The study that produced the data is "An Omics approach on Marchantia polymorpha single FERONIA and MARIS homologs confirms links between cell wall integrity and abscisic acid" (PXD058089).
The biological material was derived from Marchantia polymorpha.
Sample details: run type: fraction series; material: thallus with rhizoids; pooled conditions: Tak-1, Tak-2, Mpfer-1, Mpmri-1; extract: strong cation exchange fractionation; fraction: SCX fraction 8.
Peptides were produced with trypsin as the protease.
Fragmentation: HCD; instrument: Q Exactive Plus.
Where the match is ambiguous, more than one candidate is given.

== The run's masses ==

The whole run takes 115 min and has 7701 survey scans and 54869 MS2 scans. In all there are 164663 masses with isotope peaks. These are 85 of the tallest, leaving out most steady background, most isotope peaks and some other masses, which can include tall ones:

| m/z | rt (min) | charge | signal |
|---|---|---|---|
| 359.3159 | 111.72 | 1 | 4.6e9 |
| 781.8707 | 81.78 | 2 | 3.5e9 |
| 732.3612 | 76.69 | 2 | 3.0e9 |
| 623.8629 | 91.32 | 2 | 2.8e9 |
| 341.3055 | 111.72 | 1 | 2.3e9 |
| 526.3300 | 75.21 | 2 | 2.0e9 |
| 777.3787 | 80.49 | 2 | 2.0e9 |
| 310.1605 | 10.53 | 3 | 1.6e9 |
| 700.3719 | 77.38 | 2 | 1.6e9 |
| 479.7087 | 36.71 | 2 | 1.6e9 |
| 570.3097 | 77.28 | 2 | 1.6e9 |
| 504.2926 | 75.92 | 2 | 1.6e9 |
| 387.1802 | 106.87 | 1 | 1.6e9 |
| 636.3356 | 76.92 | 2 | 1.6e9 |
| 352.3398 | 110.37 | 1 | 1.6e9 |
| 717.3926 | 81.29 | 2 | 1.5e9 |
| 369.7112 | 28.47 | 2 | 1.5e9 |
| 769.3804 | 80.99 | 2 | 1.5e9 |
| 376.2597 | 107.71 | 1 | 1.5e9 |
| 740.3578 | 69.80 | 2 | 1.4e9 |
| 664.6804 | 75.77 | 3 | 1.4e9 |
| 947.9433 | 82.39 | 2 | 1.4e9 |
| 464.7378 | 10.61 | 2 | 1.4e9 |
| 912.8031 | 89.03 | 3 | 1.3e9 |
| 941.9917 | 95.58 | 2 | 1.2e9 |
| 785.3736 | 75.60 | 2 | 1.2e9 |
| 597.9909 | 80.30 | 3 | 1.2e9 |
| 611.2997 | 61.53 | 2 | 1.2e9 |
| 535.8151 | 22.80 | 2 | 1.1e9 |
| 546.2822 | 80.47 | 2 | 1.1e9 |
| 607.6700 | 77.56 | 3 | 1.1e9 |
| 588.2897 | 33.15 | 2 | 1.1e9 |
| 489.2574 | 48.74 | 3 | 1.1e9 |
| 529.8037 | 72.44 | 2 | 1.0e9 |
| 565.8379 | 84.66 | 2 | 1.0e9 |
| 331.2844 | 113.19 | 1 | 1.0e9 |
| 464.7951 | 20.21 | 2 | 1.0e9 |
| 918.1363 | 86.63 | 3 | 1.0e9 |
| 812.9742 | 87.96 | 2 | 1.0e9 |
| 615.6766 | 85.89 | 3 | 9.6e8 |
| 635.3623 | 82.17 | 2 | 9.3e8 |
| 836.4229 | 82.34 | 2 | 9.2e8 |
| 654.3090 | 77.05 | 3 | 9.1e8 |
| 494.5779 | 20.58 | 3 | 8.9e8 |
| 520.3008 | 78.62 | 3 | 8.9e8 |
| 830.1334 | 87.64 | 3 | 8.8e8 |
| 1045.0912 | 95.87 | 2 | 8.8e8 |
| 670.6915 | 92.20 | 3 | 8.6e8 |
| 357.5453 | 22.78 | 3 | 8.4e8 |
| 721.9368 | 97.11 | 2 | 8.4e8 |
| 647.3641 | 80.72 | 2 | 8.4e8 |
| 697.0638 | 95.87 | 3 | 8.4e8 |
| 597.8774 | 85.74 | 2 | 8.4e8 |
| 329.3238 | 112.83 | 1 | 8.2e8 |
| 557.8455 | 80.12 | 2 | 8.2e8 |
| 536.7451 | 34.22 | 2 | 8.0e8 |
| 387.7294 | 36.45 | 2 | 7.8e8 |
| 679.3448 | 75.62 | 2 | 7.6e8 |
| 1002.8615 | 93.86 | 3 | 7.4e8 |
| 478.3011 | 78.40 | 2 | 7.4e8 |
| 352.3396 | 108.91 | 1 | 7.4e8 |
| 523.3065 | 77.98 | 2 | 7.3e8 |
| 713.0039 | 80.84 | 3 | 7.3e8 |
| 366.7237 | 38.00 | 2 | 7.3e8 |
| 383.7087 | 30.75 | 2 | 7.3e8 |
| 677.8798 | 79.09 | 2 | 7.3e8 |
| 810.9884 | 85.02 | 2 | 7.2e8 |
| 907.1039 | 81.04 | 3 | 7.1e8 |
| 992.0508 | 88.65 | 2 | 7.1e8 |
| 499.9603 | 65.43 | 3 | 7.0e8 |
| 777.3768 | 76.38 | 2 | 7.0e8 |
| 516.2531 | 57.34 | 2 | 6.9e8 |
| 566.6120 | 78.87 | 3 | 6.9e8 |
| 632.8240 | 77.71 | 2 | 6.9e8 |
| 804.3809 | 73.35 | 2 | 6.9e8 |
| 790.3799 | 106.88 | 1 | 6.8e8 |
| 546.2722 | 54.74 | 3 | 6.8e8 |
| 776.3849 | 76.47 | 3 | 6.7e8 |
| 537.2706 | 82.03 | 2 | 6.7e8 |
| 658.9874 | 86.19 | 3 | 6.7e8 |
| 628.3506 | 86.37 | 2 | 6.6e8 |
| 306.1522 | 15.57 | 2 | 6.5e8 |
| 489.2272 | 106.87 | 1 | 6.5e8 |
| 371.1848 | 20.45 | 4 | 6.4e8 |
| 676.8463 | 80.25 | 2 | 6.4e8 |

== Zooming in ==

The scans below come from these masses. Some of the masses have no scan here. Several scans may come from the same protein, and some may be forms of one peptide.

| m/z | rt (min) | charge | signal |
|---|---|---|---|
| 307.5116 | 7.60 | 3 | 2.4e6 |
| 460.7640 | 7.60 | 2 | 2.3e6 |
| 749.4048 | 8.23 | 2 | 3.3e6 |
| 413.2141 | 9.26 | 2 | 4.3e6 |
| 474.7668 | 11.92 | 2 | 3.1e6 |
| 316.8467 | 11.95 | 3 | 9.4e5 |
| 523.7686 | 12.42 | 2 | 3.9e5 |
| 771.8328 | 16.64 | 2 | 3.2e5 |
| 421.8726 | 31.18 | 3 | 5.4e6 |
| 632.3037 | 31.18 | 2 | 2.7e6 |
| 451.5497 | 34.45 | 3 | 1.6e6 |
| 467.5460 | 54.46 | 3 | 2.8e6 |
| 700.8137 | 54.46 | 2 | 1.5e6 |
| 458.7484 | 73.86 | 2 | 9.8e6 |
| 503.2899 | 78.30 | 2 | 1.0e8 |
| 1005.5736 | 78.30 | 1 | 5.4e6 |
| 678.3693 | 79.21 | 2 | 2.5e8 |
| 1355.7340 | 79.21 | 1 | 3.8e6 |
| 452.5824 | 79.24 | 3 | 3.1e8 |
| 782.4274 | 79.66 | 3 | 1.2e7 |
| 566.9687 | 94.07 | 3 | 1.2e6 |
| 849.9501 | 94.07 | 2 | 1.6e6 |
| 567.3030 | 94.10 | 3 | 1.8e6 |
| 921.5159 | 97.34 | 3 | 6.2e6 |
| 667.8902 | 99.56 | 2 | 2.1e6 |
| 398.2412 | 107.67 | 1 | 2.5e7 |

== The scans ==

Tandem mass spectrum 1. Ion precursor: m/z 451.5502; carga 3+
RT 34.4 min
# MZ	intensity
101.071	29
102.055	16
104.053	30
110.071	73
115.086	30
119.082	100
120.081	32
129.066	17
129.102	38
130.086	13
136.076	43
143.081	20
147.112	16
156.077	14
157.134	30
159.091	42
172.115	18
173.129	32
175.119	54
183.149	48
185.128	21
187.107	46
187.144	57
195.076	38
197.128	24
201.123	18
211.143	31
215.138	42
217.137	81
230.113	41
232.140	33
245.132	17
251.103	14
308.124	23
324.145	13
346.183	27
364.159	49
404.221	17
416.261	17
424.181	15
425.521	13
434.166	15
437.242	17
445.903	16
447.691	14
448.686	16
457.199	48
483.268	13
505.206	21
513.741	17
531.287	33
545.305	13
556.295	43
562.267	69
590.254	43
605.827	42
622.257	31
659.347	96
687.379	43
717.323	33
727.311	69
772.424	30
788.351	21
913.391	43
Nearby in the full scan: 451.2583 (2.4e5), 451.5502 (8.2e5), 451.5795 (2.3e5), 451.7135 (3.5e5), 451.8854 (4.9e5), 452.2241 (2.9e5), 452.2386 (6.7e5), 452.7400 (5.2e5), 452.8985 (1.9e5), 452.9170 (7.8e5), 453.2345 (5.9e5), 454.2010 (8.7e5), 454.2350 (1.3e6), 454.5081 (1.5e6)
Peptide: TQPLWHEDNGR
ID confidence: high, 99%
Also possible: none close
Source protein: 5'-3' exoribonuclease (AXG93_2528s1410, A0A176WQH6)
Fragment assignments: 110.07 immonium H, 727.31 y6, 562.27 y9++, 175.12 y1, 364.16 y6++, 457.20 y7++, 913.39 y7, 590.25 y5, 159.09 immonium W, 230.11 b2, 232.14 y2, 101.07 immonium Q, 346.18 y3, 513.74 y8++, 448.69 y7-NH3++, 102.06 immonium E

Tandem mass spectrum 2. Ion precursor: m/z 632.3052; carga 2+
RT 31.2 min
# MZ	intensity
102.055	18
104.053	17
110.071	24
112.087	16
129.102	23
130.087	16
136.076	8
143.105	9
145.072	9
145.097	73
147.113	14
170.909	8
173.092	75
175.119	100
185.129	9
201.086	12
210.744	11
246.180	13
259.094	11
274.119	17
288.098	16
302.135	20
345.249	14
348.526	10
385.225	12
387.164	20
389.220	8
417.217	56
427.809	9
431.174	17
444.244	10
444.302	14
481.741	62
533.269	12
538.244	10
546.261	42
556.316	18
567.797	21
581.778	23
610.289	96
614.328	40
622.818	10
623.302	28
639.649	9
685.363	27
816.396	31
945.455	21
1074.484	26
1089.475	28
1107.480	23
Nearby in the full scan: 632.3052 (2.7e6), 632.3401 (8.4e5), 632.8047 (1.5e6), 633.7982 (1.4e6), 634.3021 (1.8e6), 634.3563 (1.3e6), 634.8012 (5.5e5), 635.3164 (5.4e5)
Peptide: TAEEMEEIRR
ID confidence: high, 99%
Also possible: none close
Source protein: 5'-3' exoribonuclease (AXG93_2528s1410, A0A176WQH6)
Fragment assignments: 175.12 y1, 173.09 b2, 145.10 a2, 481.74 y7++, 417.22 y6++, 546.26 y8++, 816.40 y6-NH3, 1089.48 b9, 623.30 p-H2O++, 685.36 y5-NH3, 1074.48 y8-NH3, 581.78 y9++, 945.46 y7-NH3, 302.14 b3, 556.32 y4-NH3, 102.06 immonium E, 104.05 immonium M, 431.17 b4, 112.09 immonium R-NH3, 444.30 y3, 201.09 internal-AE, 259.09 internal-EE

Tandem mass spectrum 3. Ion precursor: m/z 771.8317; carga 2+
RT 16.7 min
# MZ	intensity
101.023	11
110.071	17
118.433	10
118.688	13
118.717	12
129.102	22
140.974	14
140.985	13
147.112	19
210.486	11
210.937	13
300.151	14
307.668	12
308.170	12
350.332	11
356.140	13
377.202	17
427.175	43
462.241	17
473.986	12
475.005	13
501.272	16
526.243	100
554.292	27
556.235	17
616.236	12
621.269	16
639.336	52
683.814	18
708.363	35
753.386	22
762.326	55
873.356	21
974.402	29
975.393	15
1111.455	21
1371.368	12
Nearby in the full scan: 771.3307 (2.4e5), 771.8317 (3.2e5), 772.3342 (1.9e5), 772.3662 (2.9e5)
Peptide: EGIMHTHDEDTEK picked at isotope +1
ID confidence: high, 99%
Also possible: none close
Source protein: phospholipase D (AXG93_2507s1170, A0A176W7D8)
Fragment assignments: 762.33 p-H2O++, 974.40 y8, 129.10 y1-H2O, 1111.46 y9, 873.36 y7, 147.11 y1, 110.07 immonium H, 556.24 y9++, 377.20 y3, 621.27 y5, 300.15 b3

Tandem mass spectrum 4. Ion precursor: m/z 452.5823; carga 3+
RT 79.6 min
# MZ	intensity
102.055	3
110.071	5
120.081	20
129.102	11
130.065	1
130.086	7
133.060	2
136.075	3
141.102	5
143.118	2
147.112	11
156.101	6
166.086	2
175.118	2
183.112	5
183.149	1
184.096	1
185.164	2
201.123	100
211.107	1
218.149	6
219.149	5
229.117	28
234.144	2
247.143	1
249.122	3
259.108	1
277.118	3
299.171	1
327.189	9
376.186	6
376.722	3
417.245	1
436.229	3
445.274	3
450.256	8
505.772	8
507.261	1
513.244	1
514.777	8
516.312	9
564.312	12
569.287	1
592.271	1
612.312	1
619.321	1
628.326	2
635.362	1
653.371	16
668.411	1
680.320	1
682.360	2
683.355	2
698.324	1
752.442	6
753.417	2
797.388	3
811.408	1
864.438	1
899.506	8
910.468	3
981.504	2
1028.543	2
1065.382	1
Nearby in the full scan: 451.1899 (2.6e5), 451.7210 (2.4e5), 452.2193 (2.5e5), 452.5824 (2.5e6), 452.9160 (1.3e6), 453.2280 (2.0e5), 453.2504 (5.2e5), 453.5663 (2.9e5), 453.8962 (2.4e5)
Peptide: DIVEFVHANIAK
ID confidence: high, 99%
Also possible: none close
Source protein: Large ribosomal subunit protein uL4 C-terminal domain-containing protein (AXG93_2779s1090, A0A176W4M1)
Fragment assignments: 201.12 a2, 229.12 b2, 120.08 immonium F, 653.37 y6, 564.31 y10++, 129.10 y1-H2O, 147.11 y1, 516.31 y5, 327.19 y6++, 899.51 y8, 514.78 y9++, 450.26 y8++, 505.77 y9-H2O++, 130.09 y1-NH3, 752.44 y7, 218.15 y2, 376.19 internal-VEF, 110.07 immonium H, 219.15 internal-FV-CO, 102.06 immonium E, 277.12 internal-EF, 249.12 internal-EF-CO, 376.72 y7++, 445.27 y4, 436.23 internal-HANI, 1028.54 y9, 247.14 internal-FV, 299.17 internal-ANI, 259.11 internal-EF-H2O, 513.24 internal-EFVH, 211.11 b2-H2O

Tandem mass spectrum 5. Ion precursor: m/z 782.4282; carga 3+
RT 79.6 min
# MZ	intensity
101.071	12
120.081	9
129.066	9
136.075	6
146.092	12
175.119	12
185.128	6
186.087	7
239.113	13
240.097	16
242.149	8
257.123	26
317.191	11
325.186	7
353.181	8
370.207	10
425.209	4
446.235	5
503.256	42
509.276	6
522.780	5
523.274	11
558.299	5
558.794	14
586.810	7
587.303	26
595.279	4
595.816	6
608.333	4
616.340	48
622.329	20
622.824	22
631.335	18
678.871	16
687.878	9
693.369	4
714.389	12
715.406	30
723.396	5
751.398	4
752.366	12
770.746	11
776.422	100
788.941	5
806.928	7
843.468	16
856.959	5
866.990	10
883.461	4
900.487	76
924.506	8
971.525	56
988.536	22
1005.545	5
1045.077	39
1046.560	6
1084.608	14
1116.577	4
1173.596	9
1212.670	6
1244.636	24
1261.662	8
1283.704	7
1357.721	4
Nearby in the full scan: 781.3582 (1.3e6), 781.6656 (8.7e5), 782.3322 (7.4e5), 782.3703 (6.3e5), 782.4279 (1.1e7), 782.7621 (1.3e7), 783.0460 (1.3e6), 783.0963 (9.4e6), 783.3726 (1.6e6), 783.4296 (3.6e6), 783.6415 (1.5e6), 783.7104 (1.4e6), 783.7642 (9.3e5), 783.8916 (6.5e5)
Peptide: QQIQDRPPVAGALAGQVLGEAAR
ID confidence: high, 99%
Also possible: none close
Source protein: 5'-3' exoribonuclease (AXG93_2528s1410, A0A176WQH6)
Fragment assignments: 776.42 p-H2O+++, 900.49 y9, 971.53 y10, 616.34 y6, 503.26 y5, 1045.08 y21++, 715.41 y7, 257.12 b2, 587.30 b11-NH3++, 1244.64 b12-NH3, 988.54 y20++, 622.82 b12-NH3++, 622.33 b12-H2O++, 631.34 b12++, 678.87 b13-H2O++, 843.47 y8, 240.10 b2-NH3, 1084.61 y11, 558.79 b10-NH3++, 239.11 b2-H2O, 752.37 b6-NH3, 714.39 b14-H2O++, 175.12 y1, 101.07 a1, 317.19 y3, 523.27 b9-NH3++, 866.99 y18++, 370.21 b3, 129.07 internal-AG, 687.88 b13++, 1173.60 b11-NH3, 353.18 b3-NH3, 924.51 y19++, 1261.66 b12, 242.15 internal-QI, 186.09 internal-GQ, 1283.70 y14, 325.19 internal-PVAG, 806.93 b16-H2O++, 586.81 b11-H2O++, 1212.67 y13, 595.82 b11++, 185.13 internal-AL, 558.30 b10-H2O++, 788.94 y17++, 856.96 b17-NH3++, 723.40 b14++, 522.78 b9-H2O++, 446.24 y4, 1116.58 b10-NH3, 425.21 b7-NH3++, 595.28 b5-H2O, 1357.72 b13-NH3, 883.46 y9-NH3

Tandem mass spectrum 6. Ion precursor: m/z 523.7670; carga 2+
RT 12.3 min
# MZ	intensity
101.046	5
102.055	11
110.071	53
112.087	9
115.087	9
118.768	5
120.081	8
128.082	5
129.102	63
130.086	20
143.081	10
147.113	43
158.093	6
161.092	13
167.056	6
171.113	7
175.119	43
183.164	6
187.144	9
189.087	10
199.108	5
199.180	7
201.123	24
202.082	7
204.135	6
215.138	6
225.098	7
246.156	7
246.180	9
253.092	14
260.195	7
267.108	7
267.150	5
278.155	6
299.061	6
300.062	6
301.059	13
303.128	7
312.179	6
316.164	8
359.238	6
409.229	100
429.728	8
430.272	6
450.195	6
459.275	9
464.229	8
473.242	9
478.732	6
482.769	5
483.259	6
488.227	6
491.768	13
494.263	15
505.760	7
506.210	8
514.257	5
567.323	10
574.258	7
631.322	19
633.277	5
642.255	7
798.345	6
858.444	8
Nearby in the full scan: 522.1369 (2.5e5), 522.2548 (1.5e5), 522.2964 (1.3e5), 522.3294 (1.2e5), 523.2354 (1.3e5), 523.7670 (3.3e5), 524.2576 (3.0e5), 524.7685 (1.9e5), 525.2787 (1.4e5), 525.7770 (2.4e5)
Peptide: TSNLHSM[Oxidation]LK
ID confidence: high, 99%
Also possible: none close
Source protein: phospholipase D (AXG93_2507s1170, A0A176W7D8)
Fragment assignments: 129.10 y1-H2O, 110.07 immonium H, 147.11 y1, 130.09 y1-NH3, 631.32 y5, 494.26 y4, 161.09 a2, 491.77 p-CH4SO++, 189.09 b2, 567.32 y5-CH4SO, 473.24 y8++, 429.73 y7++, 858.44 y7, 316.16 y5++, 260.20 y2, 303.13 b3

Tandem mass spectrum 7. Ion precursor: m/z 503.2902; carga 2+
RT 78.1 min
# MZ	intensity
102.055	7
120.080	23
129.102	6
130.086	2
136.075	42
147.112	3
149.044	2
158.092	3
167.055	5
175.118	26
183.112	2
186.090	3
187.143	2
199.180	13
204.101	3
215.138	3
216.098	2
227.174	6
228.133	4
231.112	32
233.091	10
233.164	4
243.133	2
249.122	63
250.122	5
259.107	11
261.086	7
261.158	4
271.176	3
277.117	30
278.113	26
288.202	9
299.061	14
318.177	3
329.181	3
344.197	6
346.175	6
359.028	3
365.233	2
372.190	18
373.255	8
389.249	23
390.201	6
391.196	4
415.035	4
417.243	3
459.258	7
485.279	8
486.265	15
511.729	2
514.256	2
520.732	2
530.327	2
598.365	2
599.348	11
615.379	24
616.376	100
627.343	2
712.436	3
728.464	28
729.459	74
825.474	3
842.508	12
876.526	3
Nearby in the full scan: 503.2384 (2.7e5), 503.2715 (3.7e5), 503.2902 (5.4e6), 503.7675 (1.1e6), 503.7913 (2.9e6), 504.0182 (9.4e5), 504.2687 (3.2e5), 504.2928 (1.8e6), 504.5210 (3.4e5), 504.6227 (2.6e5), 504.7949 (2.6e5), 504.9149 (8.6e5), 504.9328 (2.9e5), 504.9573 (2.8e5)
Peptide: EFLLNTLR
ID confidence: fairly high, 85%
Also possible: something unlisted - very low, 15%
Source protein: Alkaline/neutral invertase (AXG93_3960s1420, A0A176VIV6)
Fragment assignments: 616.38 y5, 729.46 y6, 249.12 a2, 277.12 b2, 175.12 y1, 389.25 y3, 120.08 immonium F, 372.19 b3-H2O, 486.27 y4-NH3, 199.18 internal-LL-CO, 259.11 b2-H2O, 599.35 y5-NH3, 288.20 y2, 485.28 b4-H2O, 102.06 a1, 390.20 b3, 227.17 internal-LL, 261.16 internal-FL, 233.16 internal-FL-CO, 228.13 internal-LN, 271.18 y2-NH3, 215.14 internal-TL, 876.53 y7, 158.09 y1-NH3, 712.44 y6-NH3, 329.18 internal-LNT, 598.37 y5-H2O, 187.14 internal-TL-CO, 365.23 y6++, 216.10 internal-NT

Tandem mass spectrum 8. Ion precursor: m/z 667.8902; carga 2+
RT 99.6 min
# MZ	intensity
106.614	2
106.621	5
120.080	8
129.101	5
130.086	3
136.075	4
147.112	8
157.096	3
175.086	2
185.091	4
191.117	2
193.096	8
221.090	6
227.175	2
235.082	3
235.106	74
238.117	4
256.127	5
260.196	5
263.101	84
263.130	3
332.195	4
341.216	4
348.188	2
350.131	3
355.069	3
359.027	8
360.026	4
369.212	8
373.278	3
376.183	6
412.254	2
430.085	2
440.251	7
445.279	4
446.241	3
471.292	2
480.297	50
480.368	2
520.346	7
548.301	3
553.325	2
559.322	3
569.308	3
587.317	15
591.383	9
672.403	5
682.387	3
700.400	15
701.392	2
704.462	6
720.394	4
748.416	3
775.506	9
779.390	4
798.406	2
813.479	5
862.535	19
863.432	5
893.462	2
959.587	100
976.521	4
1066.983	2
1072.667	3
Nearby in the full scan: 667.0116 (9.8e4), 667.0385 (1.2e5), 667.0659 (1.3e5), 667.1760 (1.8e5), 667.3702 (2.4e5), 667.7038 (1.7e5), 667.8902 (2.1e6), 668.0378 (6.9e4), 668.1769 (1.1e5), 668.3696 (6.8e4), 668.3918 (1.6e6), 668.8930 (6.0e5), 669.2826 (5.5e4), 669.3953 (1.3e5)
Peptide: DFIPSAIAFLLK
ID confidence: high, 99%
Also possible: none close
Source protein: Alkaline/neutral invertase (AXG93_3960s1420, A0A176VIV6)
Fragment assignments: 959.59 y9, 263.10 b2, 235.11 a2, 480.30 y9++, 862.54 y8, 587.32 internal-PSAIAF, 775.51 y7, 591.38 y5, 120.08 immonium F, 147.11 y1, 369.21 internal-IPSA, 440.25 internal-PSAIA, 520.35 y4, 704.46 y6, 376.18 b3, 256.13 internal-PSA, 260.20 y2, 129.10 y1-H2O, 185.09 internal-PS, 445.28 internal-IAFL, 332.20 internal-IAF, 238.12 internal-PSA-H2O, 373.28 y3, 157.10 internal-PS-CO, 130.09 y1-NH3, 1072.67 y10, 227.18 internal-LL, 348.19 a3, 471.29 y9-H2O++

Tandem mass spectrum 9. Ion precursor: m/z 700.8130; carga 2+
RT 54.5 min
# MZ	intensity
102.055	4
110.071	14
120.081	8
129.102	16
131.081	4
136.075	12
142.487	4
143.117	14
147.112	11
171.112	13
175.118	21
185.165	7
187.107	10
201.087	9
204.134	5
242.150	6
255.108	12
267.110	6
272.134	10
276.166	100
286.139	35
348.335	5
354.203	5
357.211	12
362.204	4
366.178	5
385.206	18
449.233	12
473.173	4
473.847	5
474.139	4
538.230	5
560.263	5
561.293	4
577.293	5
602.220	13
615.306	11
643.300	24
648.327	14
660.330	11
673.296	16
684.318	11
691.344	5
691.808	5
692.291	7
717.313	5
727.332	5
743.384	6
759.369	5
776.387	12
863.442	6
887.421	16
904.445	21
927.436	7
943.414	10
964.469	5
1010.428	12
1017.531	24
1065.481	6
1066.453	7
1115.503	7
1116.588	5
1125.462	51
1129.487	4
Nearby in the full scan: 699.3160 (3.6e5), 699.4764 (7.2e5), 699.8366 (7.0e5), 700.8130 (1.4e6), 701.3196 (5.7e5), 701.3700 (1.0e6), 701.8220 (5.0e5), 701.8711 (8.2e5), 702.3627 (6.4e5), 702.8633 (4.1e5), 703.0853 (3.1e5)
Peptide: DRWPEYYDTR
ID confidence: high, 99%
Also possible: none close
Source protein: Alkaline/neutral invertase (AXG93_3960s1420, A0A176VIV6)
Fragment assignments: 276.17 y2, 1125.46 b8, 643.30 y9++, 175.12 y1, 136.08 immonium Y, 1010.43 b7, 255.11 b2-NH3, 684.32 b5, 943.41 y7, 272.13 b2, 692.29 p-NH3++, 691.81 p-H2O++, 717.31 y5, 102.06 immonium E, 1129.49 y8
Another precursor seems to contribute: GLDVIQQAQSGTGK [z=2] - 147.11 y1, 171.11 b2, 204.13 y2, 286.14 b3, 362.20 y4, 385.21 b4, 449.23 y5, 577.29 y6, 648.33 y7, 776.39 y8, 904.45 y9, 1017.53 y10

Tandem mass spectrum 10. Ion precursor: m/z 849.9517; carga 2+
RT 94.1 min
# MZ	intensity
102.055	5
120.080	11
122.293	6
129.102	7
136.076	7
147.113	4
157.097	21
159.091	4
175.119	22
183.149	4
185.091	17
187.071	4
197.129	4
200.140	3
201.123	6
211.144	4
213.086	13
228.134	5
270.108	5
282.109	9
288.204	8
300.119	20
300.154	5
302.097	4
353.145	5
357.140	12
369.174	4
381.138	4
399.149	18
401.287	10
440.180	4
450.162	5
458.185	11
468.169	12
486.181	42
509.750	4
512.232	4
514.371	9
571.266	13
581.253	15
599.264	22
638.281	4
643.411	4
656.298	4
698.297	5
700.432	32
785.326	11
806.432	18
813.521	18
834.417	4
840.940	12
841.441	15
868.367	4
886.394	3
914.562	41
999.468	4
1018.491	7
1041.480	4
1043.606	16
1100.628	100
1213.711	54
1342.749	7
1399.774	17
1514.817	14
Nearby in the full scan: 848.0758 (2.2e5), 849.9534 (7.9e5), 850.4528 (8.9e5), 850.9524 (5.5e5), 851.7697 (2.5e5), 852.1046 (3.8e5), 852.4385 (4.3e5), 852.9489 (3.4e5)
Peptide: SPDGELGETLGELLIR
ID confidence: high, 99%
Also possible: none close
Source protein: phospholipase D (AXG93_2507s1170, A0A176W7D8)
Fragment assignments: 1100.63 y10, 1213.71 y11, 486.18 b5, 914.56 y8, 700.43 y6, 599.26 b6, 175.12 y1, 157.10 a2, 300.12 b3, 806.43 y15++, 399.15 internal-PDGE, 813.52 y7, 1399.77 y13, 185.09 b2, 1043.61 y9, 841.44 p-NH3++, 581.25 b6-H2O, 1514.82 y14, 213.09 internal-PD, 571.27 a6, 357.14 b4, 840.94 p-H2O++, 468.17 b5-H2O, 458.19 a5, 785.33 b8, 401.29 y3, 514.37 y4, 282.11 b3-H2O, 288.20 y2, 1342.75 y12, 270.11 internal-PDG, 300.15 internal-GEL, 102.06 immonium E, 187.07 internal-GE, 302.10 internal-DGE, 999.47 b10, 512.23 internal-PDGEL, 868.37 b9-H2O, 638.28 b7-H2O, 643.41 y5

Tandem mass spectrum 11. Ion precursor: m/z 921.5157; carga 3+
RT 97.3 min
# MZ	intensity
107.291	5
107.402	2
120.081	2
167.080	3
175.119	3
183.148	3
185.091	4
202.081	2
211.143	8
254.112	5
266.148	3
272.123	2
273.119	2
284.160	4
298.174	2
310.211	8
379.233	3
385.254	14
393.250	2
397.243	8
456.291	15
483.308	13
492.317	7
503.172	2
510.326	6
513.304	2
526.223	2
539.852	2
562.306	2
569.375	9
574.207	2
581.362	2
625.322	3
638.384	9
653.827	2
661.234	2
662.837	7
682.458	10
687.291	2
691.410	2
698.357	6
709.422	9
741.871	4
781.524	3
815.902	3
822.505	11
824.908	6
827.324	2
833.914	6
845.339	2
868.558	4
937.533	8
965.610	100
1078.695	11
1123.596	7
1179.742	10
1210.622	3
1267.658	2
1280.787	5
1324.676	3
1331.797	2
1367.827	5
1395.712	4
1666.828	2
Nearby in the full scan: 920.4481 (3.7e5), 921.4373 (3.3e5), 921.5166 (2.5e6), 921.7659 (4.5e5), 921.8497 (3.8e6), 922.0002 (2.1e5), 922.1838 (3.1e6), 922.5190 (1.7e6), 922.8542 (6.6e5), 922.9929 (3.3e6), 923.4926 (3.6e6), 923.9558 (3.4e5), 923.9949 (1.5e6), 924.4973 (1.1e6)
Peptide: PLVSIQALDGESGGASTTLPSVLLAPIR
ID confidence: high, 99%
Also possible: none close
Source protein: Large ribosomal subunit protein uL4 C-terminal domain-containing protein (AXG93_2779s1090, A0A176W4M1)
Fragment assignments: 965.61 y9, 456.29 y4, 385.25 y3, 483.31 y9++, 822.51 b8, 1078.70 y10, 1179.74 y11, 682.46 y6, 709.42 b7, 638.38 b6, 569.38 y5, 211.14 b2, 310.21 b3, 397.24 b4, 937.53 b9, 492.32 b5-H2O, 1123.60 b11, 510.33 b5, 1280.79 y12, 1367.83 y13, 1395.71 b15, 185.09 internal-PS, 284.16 internal-PSV, 868.56 y8, 183.15 a2, 379.23 b4-H2O, 1210.62 b12, 266.15 internal-PSV-H2O, 175.12 y1, 781.52 y7, 167.08 internal-PS-H2O, 1324.68 b14, 273.12 internal-SGGA, 202.08 internal-SGG, 1666.83 b18-H2O, 581.36 internal-PSVLLA, 539.85 y10++, 691.41 b7-H2O, 1267.66 b13, 298.17 internal-LPS

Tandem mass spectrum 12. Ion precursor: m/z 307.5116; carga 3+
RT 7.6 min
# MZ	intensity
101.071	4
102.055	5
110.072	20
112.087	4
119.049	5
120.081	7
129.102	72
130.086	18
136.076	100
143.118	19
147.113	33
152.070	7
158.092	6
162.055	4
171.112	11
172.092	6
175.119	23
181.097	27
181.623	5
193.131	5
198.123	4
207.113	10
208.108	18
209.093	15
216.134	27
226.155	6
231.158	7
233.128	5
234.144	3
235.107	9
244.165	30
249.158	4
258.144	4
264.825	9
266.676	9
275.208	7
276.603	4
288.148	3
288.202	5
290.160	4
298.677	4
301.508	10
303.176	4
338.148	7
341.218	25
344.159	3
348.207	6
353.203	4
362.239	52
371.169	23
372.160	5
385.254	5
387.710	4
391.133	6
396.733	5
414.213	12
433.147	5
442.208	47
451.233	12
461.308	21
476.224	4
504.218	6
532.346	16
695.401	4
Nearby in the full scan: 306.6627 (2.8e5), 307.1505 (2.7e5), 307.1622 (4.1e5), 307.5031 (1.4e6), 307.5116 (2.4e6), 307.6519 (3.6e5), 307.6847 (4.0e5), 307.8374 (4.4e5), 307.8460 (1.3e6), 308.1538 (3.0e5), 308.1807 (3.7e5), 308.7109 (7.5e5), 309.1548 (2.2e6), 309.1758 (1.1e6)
Peptide: QPYAVSKK
ID confidence: high, 99%
Also possible: none close
Source protein: Large ribosomal subunit protein uL4 C-terminal domain-containing protein (AXG93_2779s1090, A0A176W4M1)
Fragment assignments: 136.08 immonium Y, 129.10 y1-H2O, 362.24 y3, 442.21 b4-H2O, 147.11 y1, 216.13 internal-SK, 371.17 b3-H2O, 461.31 y4, 143.12 internal-AV-CO, 130.09 y1-NH3, 208.11 b2-H2O, 532.35 y5, 209.09 b2-NH3, 171.11 internal-AV, 301.51 p-H2O+++, 207.11 internal-YA-CO, 264.83 y7+++, 266.68 y5++, 235.11 internal-YA, 275.21 y2, 231.16 y4++, 348.21 y6++, 181.62 y3++, 396.73 y7++, 387.71 b7++, 101.07 a1, 695.40 y6, 198.12 a2, 258.14 internal-AVS

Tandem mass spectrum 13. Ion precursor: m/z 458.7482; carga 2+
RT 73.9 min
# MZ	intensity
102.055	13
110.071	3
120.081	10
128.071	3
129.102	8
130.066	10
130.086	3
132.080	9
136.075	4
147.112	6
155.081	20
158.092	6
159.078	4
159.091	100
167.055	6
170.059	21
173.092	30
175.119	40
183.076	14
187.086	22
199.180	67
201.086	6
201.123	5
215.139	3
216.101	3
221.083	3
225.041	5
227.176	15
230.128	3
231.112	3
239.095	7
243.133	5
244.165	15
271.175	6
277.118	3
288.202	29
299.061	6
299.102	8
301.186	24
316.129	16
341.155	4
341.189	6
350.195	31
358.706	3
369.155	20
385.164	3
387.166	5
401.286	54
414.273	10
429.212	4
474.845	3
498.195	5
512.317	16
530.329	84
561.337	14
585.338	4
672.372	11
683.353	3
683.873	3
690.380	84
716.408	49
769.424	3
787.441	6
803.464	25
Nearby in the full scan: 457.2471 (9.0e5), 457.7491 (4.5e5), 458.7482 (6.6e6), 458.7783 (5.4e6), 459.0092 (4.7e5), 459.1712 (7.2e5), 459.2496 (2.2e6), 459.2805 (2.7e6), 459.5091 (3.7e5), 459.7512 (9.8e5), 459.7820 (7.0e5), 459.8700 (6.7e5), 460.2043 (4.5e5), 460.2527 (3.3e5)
Peptide: EAWELLR
ID confidence: high, 99%
Also possible: none close
Source protein: Alkaline/neutral invertase (AXG93_3960s1420, A0A176VIV6)
Fragment assignments: 159.09 immonium W, 530.33 y4, 401.29 y3, 716.41 y5, 175.12 y1, 350.20 y5-NH3++, 173.09 a2, 288.20 y2, 369.16 b3-H2O, 512.32 y4-H2O, 316.13 internal-WE, 183.08 b2-H2O, 102.06 a1, 201.09 b2, 787.44 y6, 271.18 y2-NH3, 158.09 y1-NH3, 243.13 internal-EL, 498.20 b4-H2O, 387.17 b3, 429.21 internal-WEL, 215.14 internal-EL-CO, 358.71 y5++
Another precursor seems to contribute: LIEFLGPK [z=2] - 147.11 y1, 227.18 b2, 244.17 y2, 301.19 y3, 414.27 y4, 561.34 y5, 690.38 y6, 803.46 y7

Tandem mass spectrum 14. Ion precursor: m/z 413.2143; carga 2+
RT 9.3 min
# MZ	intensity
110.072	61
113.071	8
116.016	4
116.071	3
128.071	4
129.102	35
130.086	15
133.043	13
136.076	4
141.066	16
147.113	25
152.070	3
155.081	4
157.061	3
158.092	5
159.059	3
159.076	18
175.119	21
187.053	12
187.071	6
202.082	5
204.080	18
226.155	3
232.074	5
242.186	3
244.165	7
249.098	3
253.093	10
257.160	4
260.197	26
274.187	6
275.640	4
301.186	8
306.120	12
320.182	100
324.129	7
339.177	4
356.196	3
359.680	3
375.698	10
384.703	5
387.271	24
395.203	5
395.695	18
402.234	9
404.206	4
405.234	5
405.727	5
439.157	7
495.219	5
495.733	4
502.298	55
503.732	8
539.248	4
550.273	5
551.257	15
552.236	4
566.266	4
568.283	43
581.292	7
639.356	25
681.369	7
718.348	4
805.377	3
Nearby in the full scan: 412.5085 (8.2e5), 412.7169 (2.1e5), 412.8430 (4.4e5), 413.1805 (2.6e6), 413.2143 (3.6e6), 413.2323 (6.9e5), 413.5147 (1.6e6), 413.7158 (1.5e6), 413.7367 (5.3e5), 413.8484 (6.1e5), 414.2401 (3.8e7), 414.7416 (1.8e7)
Peptide: GEHDIVR
ID confidence: high, 99%
Also possible: none close
Source protein: Alkaline/neutral invertase (AXG93_3960s1420, A0A176VIV6)
Fragment assignments: 320.18 y5++, 110.07 immonium H, 502.30 y4, 639.36 y5, 387.27 y3, 175.12 y1, 159.08 a2, 306.12 b3-H2O, 375.70 y6-H2O++, 253.09 internal-HD, 324.13 b3, 439.16 b4, 274.19 y2, 187.07 b2, 158.09 y1-NH3, 495.22 internal-EHDI, 384.70 y6++, 257.16 y2-NH3, 404.21 p-H2O++, 552.24 b5

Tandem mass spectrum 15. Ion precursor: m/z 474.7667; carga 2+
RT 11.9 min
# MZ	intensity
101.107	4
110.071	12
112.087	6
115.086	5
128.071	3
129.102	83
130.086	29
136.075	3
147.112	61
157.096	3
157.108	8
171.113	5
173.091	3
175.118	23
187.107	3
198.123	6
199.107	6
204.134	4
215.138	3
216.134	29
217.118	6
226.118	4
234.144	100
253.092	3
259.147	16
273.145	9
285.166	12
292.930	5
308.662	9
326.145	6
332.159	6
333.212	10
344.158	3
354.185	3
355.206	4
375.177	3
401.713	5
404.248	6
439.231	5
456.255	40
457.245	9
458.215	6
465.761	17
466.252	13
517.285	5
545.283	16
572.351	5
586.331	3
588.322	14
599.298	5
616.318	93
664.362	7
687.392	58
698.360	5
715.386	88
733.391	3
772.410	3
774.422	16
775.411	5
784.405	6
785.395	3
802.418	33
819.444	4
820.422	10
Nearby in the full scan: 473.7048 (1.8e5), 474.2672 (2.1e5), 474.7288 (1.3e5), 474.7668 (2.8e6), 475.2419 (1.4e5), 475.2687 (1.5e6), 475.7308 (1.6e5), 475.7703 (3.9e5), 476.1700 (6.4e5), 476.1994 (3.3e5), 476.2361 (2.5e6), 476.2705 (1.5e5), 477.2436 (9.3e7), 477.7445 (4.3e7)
Peptide: RQPYAVSK
ID confidence: high, 98%
Also possible: none close
Source protein: Large ribosomal subunit protein uL4 C-terminal domain-containing protein (AXG93_2779s1090, A0A176W4M1)
Fragment assignments: 234.14 y2, 616.32 b5, 715.39 b6, 129.10 y1-H2O, 147.11 y1, 687.39 a6, 802.42 b7, 130.09 y1-NH3, 216.13 y2-H2O, 465.76 p-H2O++, 545.28 b4, 774.42 a7, 588.32 a5, 466.25 p-NH3++, 285.17 b2, 333.21 y3, 273.15 b4++, 308.66 b5++, 664.36 y6, 784.41 b7-H2O, 198.12 internal-QP-CO, 332.16 internal-PYA, 217.12 y2-NH3, 404.25 y4, 112.09 immonium R-NH3, 698.36 b6-NH3, 599.30 b5-NH3, 401.71 b7++, 171.11 internal-AV, 517.29 a4, 226.12 internal-QP, 101.11 immonium K, 136.08 immonium Y, 785.40 b7-NH3, 187.11 internal-VS

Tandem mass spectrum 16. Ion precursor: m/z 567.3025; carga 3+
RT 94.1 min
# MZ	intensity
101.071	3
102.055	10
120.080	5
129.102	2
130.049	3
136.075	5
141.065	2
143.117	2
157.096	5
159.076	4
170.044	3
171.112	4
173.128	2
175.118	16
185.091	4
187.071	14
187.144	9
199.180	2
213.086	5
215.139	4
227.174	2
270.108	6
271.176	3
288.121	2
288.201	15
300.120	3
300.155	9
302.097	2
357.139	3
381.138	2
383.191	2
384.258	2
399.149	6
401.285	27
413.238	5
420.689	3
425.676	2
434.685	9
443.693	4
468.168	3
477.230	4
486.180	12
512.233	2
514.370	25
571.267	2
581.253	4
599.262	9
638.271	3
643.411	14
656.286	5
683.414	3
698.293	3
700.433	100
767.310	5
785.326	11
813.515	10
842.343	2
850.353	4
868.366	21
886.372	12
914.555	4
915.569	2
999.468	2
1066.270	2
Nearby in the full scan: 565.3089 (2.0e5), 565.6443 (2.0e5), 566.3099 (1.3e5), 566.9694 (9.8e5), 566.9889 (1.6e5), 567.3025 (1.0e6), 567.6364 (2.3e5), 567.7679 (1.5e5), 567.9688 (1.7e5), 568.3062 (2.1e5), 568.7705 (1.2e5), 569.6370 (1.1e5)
Peptide: SPDGELGETLGELLIR picked at isotope +1
ID confidence: high, 99%
Also possible: none close
Source protein: phospholipase D (AXG93_2507s1170, A0A176W7D8)
Fragment assignments: 700.43 y6, 401.29 y3, 514.37 y4, 868.37 b9-H2O, 175.12 y1, 288.20 y2, 187.07 internal-GE, 643.41 y5, 886.37 b9, 486.18 b5, 785.33 b8, 102.06 immonium E, 813.52 y7, 187.14 internal-TL-CO, 599.26 b6, 300.16 internal-GEL, 399.15 internal-PDGE, 270.11 internal-PDG, 656.29 b7, 213.09 internal-PD, 157.10 a2, 413.24 internal-LGEL, 767.31 b8-H2O, 185.09 b2, 159.08 internal-GE-CO, 914.56 y8, 215.14 internal-TL, 581.25 b6-H2O, 171.11 internal-LG, 300.12 b3, 683.41 y6-NH3, 271.18 y2-NH3, 638.27 b7-H2O, 468.17 b5-H2O, 357.14 b4, 999.47 b10, 143.12 internal-LG-CO, 571.27 a6, 227.17 internal-LL, 199.18 internal-LL-CO, 384.26 y3-NH3, 512.23 internal-PDGEL, 302.10 internal-DGE

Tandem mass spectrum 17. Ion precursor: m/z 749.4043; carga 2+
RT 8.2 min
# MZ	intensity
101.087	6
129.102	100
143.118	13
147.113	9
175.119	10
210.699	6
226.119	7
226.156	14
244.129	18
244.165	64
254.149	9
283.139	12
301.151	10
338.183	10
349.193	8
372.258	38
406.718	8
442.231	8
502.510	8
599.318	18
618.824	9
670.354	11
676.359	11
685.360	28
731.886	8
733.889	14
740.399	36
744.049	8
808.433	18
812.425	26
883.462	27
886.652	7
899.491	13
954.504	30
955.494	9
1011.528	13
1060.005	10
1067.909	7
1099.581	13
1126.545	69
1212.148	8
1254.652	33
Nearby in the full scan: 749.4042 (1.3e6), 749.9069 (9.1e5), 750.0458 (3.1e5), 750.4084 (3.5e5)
Peptide: unidentified

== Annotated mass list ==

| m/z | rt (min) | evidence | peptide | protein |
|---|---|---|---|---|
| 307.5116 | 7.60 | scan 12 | QPYAVSKK | Large ribosomal subunit protein uL4 C-terminal domain-containing protein (A0A176W4M1) |
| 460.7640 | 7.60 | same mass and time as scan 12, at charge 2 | QPYAVSKK | Large ribosomal subunit protein uL4 C-terminal domain-containing protein (A0A176W4M1) |
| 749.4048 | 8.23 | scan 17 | unknown | - |
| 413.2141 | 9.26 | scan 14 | GEHDIVR | Alkaline/neutral invertase (A0A176VIV6) |
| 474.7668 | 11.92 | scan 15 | RQPYAVSK | Large ribosomal subunit protein uL4 C-terminal domain-containing protein (A0A176W4M1) |
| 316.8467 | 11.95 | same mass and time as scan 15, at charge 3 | RQPYAVSK | Large ribosomal subunit protein uL4 C-terminal domain-containing protein (A0A176W4M1) |
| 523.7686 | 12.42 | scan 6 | TSNLHSM[Oxidation]LK | phospholipase D (A0A176W7D8) |
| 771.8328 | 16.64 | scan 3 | EGIMHTHDEDTEK picked at isotope +1 | phospholipase D (A0A176W7D8) |
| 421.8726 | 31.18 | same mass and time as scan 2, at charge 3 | TAEEMEEIRR | 5'-3' exoribonuclease (A0A176WQH6) |
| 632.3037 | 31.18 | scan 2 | TAEEMEEIRR | 5'-3' exoribonuclease (A0A176WQH6) |
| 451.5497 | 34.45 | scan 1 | TQPLWHEDNGR | 5'-3' exoribonuclease (A0A176WQH6) |
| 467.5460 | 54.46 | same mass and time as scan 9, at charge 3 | DRWPEYYDTR | Alkaline/neutral invertase (A0A176VIV6) |
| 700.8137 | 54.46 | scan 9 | DRWPEYYDTR | Alkaline/neutral invertase (A0A176VIV6) |
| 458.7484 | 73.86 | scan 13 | EAWELLR | Alkaline/neutral invertase (A0A176VIV6) |
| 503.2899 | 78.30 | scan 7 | EFLLNTLR | Alkaline/neutral invertase (A0A176VIV6) |
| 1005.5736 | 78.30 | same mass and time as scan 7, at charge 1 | EFLLNTLR | Alkaline/neutral invertase (A0A176VIV6) |
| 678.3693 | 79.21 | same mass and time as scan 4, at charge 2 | DIVEFVHANIAK | Large ribosomal subunit protein uL4 C-terminal domain-containing protein (A0A176W4M1) |
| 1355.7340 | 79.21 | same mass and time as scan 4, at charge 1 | DIVEFVHANIAK | Large ribosomal subunit protein uL4 C-terminal domain-containing protein (A0A176W4M1) |
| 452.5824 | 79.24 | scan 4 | DIVEFVHANIAK | Large ribosomal subunit protein uL4 C-terminal domain-containing protein (A0A176W4M1) |
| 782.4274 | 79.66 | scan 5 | QQIQDRPPVAGALAGQVLGEAAR | 5'-3' exoribonuclease (A0A176WQH6) |
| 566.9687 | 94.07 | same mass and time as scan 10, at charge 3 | SPDGELGETLGELLIR | phospholipase D (A0A176W7D8) |
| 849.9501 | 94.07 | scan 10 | SPDGELGETLGELLIR | phospholipase D (A0A176W7D8) |
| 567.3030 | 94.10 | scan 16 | SPDGELGETLGELLIR picked at isotope +1 | phospholipase D (A0A176W7D8) |
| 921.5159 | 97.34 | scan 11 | PLVSIQALDGESGGASTTLPSVLLAPIR | Large ribosomal subunit protein uL4 C-terminal domain-containing protein (A0A176W4M1) |
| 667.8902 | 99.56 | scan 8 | DFIPSAIAFLLK | Alkaline/neutral invertase (A0A176VIV6) |
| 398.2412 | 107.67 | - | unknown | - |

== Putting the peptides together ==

- Scans 1, 2 and 5: 3 peptides of 5'-3' exoribonuclease (AXG93_2528s1410, A0A176WQH6). These scans cover residues 664-673, 948-958 and 960-982 of its 1197 residues.
- Scans 3, 6, 10 and 16: 3 peptides of phospholipase D (AXG93_2507s1170, A0A176W7D8). These scans cover residues 435-450, 467-475 and 479-491 of its 875 residues.
- Scans 4, 11, 12 and 15: 4 peptides of Large ribosomal subunit protein uL4 C-terminal domain-containing protein (AXG93_2779s1090, A0A176W4M1). These scans cover residues 7-34, 36-47 and 50-58 of its 404 residues.
- Scans 7, 8, 9, 13 and 14: 5 peptides of Alkaline/neutral invertase (AXG93_3960s1420, A0A176VIV6). These scans cover residues 260-266, 300-326 and 664-673 of its 745 residues.